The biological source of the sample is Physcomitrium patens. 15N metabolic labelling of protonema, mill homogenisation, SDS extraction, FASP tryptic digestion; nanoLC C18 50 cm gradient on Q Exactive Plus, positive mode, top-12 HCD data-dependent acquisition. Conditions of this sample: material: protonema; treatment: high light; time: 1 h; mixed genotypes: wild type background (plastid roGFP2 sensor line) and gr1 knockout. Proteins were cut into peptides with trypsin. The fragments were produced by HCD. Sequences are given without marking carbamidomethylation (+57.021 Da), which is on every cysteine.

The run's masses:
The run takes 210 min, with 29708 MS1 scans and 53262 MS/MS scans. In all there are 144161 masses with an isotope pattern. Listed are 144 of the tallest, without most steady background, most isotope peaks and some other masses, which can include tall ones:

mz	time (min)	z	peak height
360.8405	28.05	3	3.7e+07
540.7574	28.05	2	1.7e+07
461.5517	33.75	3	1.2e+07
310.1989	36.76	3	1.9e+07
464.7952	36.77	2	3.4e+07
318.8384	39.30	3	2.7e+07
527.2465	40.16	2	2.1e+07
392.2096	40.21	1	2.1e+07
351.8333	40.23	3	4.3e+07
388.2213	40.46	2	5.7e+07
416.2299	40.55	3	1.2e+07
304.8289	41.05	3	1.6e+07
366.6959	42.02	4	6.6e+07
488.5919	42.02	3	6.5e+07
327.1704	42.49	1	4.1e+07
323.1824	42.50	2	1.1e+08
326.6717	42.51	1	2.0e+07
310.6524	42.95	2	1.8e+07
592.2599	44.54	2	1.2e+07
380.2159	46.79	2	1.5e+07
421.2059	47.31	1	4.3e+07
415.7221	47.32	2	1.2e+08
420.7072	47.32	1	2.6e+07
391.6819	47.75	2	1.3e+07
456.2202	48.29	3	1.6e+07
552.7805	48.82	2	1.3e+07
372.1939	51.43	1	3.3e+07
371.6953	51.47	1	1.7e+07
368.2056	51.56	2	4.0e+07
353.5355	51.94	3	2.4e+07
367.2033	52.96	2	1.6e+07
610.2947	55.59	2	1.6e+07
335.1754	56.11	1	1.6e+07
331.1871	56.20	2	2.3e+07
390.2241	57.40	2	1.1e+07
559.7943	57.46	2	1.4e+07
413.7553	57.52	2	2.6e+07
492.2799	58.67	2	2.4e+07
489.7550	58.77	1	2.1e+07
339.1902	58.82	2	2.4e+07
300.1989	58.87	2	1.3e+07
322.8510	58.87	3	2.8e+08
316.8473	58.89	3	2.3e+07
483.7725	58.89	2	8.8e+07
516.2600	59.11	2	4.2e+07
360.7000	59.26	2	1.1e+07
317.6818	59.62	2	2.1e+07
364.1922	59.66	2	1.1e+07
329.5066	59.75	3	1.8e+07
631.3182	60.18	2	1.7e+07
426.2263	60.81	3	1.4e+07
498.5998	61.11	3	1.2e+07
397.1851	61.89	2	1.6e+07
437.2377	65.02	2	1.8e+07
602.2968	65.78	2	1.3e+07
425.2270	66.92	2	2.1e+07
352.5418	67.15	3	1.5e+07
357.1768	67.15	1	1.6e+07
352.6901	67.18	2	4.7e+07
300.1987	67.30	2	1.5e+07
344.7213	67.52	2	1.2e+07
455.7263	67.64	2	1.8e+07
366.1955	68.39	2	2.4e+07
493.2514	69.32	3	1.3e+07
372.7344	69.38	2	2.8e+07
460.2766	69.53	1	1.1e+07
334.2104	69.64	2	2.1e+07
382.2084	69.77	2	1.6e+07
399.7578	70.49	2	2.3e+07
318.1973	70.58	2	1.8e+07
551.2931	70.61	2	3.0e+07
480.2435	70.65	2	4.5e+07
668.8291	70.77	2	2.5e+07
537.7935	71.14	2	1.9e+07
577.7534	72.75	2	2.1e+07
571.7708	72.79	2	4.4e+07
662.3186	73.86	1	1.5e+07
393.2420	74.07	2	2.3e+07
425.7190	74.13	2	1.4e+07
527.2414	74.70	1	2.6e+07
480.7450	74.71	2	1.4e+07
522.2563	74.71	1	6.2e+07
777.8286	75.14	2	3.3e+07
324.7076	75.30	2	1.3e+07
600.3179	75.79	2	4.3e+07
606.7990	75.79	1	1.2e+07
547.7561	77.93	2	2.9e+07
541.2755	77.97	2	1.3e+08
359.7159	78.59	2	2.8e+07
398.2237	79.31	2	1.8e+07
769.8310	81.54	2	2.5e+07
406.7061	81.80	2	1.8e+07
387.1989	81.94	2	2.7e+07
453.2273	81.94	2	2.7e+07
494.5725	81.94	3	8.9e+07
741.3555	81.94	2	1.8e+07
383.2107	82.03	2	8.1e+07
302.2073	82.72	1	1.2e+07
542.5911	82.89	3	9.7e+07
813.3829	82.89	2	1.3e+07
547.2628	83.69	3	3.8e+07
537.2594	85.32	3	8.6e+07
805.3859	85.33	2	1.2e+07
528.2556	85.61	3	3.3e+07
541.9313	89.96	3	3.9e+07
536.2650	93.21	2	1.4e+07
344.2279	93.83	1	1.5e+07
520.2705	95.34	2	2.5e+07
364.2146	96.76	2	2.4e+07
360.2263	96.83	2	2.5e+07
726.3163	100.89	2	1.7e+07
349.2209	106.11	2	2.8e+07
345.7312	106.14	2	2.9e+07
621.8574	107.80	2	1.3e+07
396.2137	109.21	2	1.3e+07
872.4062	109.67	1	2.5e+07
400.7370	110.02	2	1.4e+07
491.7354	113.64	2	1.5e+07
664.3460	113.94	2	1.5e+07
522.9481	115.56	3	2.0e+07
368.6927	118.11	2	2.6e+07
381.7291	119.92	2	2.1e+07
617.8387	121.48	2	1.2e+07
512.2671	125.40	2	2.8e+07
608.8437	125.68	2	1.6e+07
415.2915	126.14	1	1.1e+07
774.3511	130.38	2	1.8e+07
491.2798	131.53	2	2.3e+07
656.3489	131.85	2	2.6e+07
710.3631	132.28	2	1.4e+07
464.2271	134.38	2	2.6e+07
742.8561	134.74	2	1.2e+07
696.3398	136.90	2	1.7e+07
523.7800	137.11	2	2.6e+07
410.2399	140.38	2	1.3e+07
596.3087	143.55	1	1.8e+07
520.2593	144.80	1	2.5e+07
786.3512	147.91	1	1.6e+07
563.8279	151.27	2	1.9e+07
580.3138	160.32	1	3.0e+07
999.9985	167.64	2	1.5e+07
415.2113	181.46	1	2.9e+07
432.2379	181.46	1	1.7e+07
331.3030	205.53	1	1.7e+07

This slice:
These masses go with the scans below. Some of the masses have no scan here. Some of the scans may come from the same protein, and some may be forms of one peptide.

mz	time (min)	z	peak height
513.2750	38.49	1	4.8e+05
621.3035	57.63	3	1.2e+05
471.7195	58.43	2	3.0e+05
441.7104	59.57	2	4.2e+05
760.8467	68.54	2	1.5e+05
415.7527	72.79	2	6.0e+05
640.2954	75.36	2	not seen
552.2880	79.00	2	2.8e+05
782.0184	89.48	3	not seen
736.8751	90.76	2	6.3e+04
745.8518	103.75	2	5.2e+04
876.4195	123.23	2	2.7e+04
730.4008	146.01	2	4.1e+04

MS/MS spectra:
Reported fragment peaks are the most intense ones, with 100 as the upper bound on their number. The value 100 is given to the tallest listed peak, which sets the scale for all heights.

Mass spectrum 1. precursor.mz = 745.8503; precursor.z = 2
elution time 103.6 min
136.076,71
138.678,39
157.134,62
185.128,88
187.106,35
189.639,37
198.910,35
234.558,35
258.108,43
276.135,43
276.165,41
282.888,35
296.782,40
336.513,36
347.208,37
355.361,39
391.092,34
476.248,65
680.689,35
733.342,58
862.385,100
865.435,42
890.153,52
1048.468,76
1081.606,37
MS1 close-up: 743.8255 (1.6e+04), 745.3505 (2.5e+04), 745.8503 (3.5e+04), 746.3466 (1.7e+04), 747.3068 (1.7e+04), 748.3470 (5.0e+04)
Hits: no peptide assigned

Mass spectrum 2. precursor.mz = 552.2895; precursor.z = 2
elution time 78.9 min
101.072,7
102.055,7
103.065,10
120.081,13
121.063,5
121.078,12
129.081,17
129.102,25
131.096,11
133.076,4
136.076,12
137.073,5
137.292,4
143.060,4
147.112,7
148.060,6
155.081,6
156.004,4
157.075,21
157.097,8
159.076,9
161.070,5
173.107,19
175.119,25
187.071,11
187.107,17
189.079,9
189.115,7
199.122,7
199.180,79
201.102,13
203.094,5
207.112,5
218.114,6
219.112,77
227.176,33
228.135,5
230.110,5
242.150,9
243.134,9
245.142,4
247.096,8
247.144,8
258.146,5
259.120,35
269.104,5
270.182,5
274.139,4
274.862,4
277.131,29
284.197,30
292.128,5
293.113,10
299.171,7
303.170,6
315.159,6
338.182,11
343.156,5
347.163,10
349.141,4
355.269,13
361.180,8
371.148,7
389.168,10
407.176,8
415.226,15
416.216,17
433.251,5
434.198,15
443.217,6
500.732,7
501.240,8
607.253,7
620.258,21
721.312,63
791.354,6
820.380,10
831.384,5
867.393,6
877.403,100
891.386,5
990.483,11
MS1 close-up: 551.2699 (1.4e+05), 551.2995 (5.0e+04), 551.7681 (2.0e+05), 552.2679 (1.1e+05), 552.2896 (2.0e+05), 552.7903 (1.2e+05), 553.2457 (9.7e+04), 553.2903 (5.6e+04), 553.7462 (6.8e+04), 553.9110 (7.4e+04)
Hits: {"LLGVTGESGDR": "confident"}
Peak annotations: 102.06 (immonium E), 175.12 (y1), 199.18 (a2), 227.18 (b2), 258.15 (internal-GVT), 270.18 (internal-LGV), 284.20 (b3), 347.16 (y3), 434.20 (y4), 620.26 (y6), 721.31 (y7), 820.38 (y8), 877.40 (y9), 990.48 (y10)

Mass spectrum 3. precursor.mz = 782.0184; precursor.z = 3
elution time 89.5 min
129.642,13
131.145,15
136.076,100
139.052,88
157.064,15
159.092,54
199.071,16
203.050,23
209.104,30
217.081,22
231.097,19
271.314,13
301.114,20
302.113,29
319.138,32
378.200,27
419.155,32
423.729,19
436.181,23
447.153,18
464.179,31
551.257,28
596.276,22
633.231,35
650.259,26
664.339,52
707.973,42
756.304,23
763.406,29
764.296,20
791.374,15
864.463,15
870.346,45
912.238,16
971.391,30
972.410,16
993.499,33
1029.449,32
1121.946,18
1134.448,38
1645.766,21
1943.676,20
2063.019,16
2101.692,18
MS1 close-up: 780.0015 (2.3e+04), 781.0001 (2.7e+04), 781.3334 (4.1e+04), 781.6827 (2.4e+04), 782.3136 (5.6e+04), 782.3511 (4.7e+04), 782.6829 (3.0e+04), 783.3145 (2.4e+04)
Hits: {"AHDVQIVTESEYTNCAM(ox)SSGK with an M+1 precursor": "confident"}
Peak annotations: 136.08 (immonium Y), 209.10 (b2), 378.20 (y4), 423.73 (b8-H2O(2+)), 551.26 (b5), 596.28 (y6), 664.34 (b6), 756.30 (y7), 763.41 (b7), 864.46 (b8), 870.35 (y8), 971.39 (y9), 993.50 (b9), 1134.45 (y10)

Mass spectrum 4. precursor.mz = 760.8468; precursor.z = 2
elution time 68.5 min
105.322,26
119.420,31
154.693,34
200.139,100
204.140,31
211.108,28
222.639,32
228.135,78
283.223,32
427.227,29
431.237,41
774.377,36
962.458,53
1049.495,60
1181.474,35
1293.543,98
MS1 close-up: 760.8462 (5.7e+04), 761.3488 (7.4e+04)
Hits: {"NLDESSTVEDANAR": "fairly confident"}
Peak annotations: 200.14 (a2), 211.11 (b2-NH3), 228.14 (b2), 431.24 (y4), 774.38 (y7), 962.46 (y9), 1049.50 (y10)

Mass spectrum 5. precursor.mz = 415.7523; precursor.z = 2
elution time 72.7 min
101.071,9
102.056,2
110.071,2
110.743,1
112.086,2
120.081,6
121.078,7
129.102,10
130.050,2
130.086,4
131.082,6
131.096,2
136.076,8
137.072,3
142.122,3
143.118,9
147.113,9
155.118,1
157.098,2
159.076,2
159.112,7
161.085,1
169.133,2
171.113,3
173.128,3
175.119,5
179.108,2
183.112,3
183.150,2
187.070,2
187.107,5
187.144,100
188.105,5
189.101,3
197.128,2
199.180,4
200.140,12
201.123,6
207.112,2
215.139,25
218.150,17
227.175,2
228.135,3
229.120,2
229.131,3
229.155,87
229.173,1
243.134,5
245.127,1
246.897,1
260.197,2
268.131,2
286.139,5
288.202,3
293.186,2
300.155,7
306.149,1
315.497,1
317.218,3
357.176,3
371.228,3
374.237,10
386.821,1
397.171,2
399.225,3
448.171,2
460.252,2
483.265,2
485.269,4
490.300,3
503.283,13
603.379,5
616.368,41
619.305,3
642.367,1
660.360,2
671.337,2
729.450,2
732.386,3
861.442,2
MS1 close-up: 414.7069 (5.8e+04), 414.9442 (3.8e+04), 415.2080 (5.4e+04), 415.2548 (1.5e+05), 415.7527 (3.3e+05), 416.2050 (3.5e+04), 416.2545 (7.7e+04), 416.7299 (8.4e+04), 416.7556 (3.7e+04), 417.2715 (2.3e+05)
Hits: {"TLIEGVAK": "confident"}
Peak annotations: 102.06 (immonium E), 129.10 (y1-H2O), 130.09 (y1-NH3), 143.12 (internal-VA-CO), 147.11 (y1), 157.10 (internal-GV), 159.08 (internal-EG-CO), 171.11 (internal-VA), 179.11 (y4-NH3(2+)), 187.07 (internal-EG), 187.14 (a2), 197.13 (b2-H2O), 199.18 (internal-LI-CO), 200.14 (y2-H2O), 201.12 (y2-NH3), 215.14 (b2), 218.15 (y2), 227.18 (internal-LI), 228.14 (internal-GVA), 243.13 (internal-IE), 268.13 (internal-EGV-H2O), 286.14 (internal-EGV), 300.16 (internal-IEG), 317.22 (y3), 357.18 (internal-EGVA), 374.24 (y4), 399.23 (internal-IEGV), 485.27 (y5-H2O), 503.28 (y5), 616.37 (y6), 729.45 (y7)

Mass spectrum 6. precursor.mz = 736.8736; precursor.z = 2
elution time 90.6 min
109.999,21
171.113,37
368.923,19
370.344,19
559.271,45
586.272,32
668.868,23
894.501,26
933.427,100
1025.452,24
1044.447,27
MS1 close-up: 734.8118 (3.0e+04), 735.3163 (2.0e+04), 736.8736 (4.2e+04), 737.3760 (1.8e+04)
Hits: {"VALQQPNYPDAEK": "fairly confident"}
Peak annotations: 171.11 (b2), 559.27 (y5), 586.27 (y10-H2O(2+)), 933.43 (y8), 1044.45 (y9-NH3)

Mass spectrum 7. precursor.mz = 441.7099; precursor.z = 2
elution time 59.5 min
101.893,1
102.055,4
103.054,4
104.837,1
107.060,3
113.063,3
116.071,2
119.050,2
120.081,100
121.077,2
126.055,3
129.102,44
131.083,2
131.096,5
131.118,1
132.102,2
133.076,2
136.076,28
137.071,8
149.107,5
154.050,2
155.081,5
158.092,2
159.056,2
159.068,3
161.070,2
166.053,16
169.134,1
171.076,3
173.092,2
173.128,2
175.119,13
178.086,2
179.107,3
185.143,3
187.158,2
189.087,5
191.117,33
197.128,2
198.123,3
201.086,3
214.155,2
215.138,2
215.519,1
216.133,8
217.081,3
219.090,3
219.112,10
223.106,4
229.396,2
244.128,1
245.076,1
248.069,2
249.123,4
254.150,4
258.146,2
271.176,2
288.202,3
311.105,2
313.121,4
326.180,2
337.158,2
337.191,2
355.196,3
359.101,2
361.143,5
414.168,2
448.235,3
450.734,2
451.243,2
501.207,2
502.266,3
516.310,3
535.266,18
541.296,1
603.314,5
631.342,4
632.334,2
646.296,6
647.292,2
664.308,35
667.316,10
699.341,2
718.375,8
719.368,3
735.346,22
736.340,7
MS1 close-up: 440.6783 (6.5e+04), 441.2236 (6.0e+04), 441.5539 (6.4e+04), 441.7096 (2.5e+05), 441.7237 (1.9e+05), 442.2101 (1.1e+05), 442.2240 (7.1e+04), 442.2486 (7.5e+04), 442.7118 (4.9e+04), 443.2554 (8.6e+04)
Hits: {"FAESCLR": "confident"}
Peak annotations: 102.06 (immonium E), 120.08 (immonium F), 158.09 (y1-NH3), 173.09 (internal-AE-CO), 175.12 (y1), 189.09 (internal-ES-CO), 191.12 (a2), 201.09 (internal-AE), 217.08 (internal-ES), 219.11 (b2), 248.07 (internal-SC), 271.18 (y2-NH3), 288.20 (y2), 448.24 (y3), 535.27 (y4), 646.30 (y5-H2O), 664.31 (y5), 735.35 (y6)

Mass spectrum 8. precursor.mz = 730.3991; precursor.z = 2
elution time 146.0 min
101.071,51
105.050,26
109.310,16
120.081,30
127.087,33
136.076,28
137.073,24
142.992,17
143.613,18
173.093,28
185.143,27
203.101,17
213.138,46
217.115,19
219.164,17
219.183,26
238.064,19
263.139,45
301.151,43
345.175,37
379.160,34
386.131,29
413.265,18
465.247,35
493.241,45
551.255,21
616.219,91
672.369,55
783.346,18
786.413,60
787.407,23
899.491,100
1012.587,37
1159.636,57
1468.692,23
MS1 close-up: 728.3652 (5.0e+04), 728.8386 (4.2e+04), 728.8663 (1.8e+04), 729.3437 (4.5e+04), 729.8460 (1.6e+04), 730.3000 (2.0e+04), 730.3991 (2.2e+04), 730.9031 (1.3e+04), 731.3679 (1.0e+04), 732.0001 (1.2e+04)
Hits: {"TAQFLLNPIEASR": "confident"}
Peak annotations: 101.07 (immonium Q), 120.08 (immonium F), 173.09 (b2), 301.15 (b3), 672.37 (y6), 786.41 (y7), 899.49 (y8), 1012.59 (y9), 1159.64 (y10)

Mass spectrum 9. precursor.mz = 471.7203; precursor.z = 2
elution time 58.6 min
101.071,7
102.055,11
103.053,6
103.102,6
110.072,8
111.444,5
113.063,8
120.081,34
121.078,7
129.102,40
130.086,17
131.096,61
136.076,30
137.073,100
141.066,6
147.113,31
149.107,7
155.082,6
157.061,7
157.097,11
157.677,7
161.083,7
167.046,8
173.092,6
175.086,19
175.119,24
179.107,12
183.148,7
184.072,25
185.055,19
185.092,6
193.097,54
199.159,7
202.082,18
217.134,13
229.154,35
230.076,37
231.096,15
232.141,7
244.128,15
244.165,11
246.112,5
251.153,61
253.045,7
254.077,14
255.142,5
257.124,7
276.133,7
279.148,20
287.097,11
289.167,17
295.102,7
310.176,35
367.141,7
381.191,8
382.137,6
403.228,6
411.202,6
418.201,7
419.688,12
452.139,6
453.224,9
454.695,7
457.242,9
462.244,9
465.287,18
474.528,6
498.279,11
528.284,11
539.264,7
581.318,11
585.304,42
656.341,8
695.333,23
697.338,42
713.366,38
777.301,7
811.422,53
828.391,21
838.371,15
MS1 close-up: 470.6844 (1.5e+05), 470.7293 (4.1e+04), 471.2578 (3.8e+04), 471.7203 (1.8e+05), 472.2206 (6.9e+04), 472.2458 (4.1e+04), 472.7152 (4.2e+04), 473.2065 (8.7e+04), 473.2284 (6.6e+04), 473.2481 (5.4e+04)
Hits: {"NDGAGAFYK": "confident"}
Peak annotations: 120.08 (immonium F), 129.10 (y1-H2O), 130.09 (y1-NH3), 136.08 (immonium Y), 147.11 (y1), 202.08 (a2), 230.08 (b2), 257.12 (internal-GAGA), 276.13 (internal-GAF), 287.10 (b3), 310.18 (y2), 457.24 (y3), 528.28 (y4), 585.30 (y5), 656.34 (y6), 713.37 (y7), 828.39 (y8)

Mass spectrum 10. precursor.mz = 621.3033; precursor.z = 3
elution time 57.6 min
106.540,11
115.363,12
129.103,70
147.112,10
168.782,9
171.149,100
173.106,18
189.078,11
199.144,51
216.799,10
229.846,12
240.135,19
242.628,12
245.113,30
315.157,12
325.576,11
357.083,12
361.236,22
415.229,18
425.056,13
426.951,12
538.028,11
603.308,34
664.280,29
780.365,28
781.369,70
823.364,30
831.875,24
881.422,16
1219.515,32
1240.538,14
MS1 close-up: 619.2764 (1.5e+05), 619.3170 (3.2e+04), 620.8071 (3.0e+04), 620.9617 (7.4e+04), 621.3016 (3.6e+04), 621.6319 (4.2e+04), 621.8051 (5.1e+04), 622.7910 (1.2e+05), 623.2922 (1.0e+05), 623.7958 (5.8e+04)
Hits: {"VVEGEKPSEIESGDEEK with an M+1 precursor": "leaning"}
Peak annotations: 129.10 (y1-H2O), 147.11 (y1), 171.15 (a2), 199.14 (b2), 664.28 (y6), 823.36 (y15-NH3(2+)), 831.88 (y15(2+)), 881.42 (y16(2+)), 1219.52 (y11)

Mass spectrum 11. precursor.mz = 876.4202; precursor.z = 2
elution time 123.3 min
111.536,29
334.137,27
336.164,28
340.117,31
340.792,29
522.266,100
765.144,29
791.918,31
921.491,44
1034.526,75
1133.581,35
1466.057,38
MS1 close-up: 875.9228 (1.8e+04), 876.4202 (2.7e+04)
Hits: {"SADTENVNGVELPSYR with an M+1 precursor": "tentative"}
Peak annotations: 522.27 (y4), 1034.53 (y9), 1133.58 (y10)

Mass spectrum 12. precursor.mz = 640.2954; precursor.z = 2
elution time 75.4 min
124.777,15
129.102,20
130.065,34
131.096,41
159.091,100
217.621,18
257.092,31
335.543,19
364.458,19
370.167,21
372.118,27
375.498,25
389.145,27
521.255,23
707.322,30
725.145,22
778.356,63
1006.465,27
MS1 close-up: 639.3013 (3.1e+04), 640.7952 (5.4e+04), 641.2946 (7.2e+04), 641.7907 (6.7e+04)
Hits: {"WSDIAGESETGK": "fairly confident"}
Peak annotations: 129.10 (y1-H2O), 159.09 (immonium W), 389.15 (b3), 521.26 (y5), 707.32 (y7), 778.36 (y8), 1006.47 (y10)

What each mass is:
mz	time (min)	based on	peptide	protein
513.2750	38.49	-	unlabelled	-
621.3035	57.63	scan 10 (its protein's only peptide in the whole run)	VVEGEKPSEIESGDEEK with an M+1 precursor (uncertain)	Uncharacterized protein (A0A2K1IS33), if the peptide is right (rests on one peptide)
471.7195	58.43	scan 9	NDGAGAFYK	Uncoupling protein (A9S7N9)
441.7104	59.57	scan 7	FAESCLR	Malate dehydrogenase (A9S0Q4)
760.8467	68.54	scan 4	NLDESSTVEDANAR	CRAL-TRIO domain-containing protein (A9TG24)
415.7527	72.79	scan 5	TLIEGVAK	Malate dehydrogenase (A9S0Q4)
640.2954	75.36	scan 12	WSDIAGESETGK	CRAL-TRIO domain-containing protein (A9TG24)
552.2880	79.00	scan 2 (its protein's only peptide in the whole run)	LLGVTGESGDR	Proteasome subunit beta (A0A2K1IVP4) (rests on one peptide)
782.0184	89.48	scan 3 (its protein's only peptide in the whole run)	AHDVQIVTESEYTNCAM(ox)SSGK with an M+1 precursor	Phytocyanin domain-containing protein (A0A7I4CP28) (rests on one peptide)
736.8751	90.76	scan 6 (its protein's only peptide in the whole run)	VALQQPNYPDAEK	Phospho-2-dehydro-3-deoxyheptonate aldolase (A0A7I4C359) (rests on one peptide)
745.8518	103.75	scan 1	unlabelled	-
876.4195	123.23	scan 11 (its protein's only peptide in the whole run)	SADTENVNGVELPSYR with an M+1 precursor (uncertain)	Phospho-2-dehydro-3-deoxyheptonate aldolase (A0A7I4C359), if the peptide is right (rests on one peptide)
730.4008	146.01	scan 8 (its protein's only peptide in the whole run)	TAQFLLNPIEASR	Uncharacterized protein (A0A2K1JBX2) (rests on one peptide)

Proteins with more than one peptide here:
- Scans 4 and 12: 2 peptides of CRAL-TRIO domain-containing protein (LOC112290784, A9TG24). These scans cover residues 16-29 and 88-99 of its 335 residues.
- Scans 5 and 7: 2 peptides of Malate dehydrogenase (LOC112288564, A9S0Q4). These scans cover residues 142-149 and 277-283 of its 361 residues.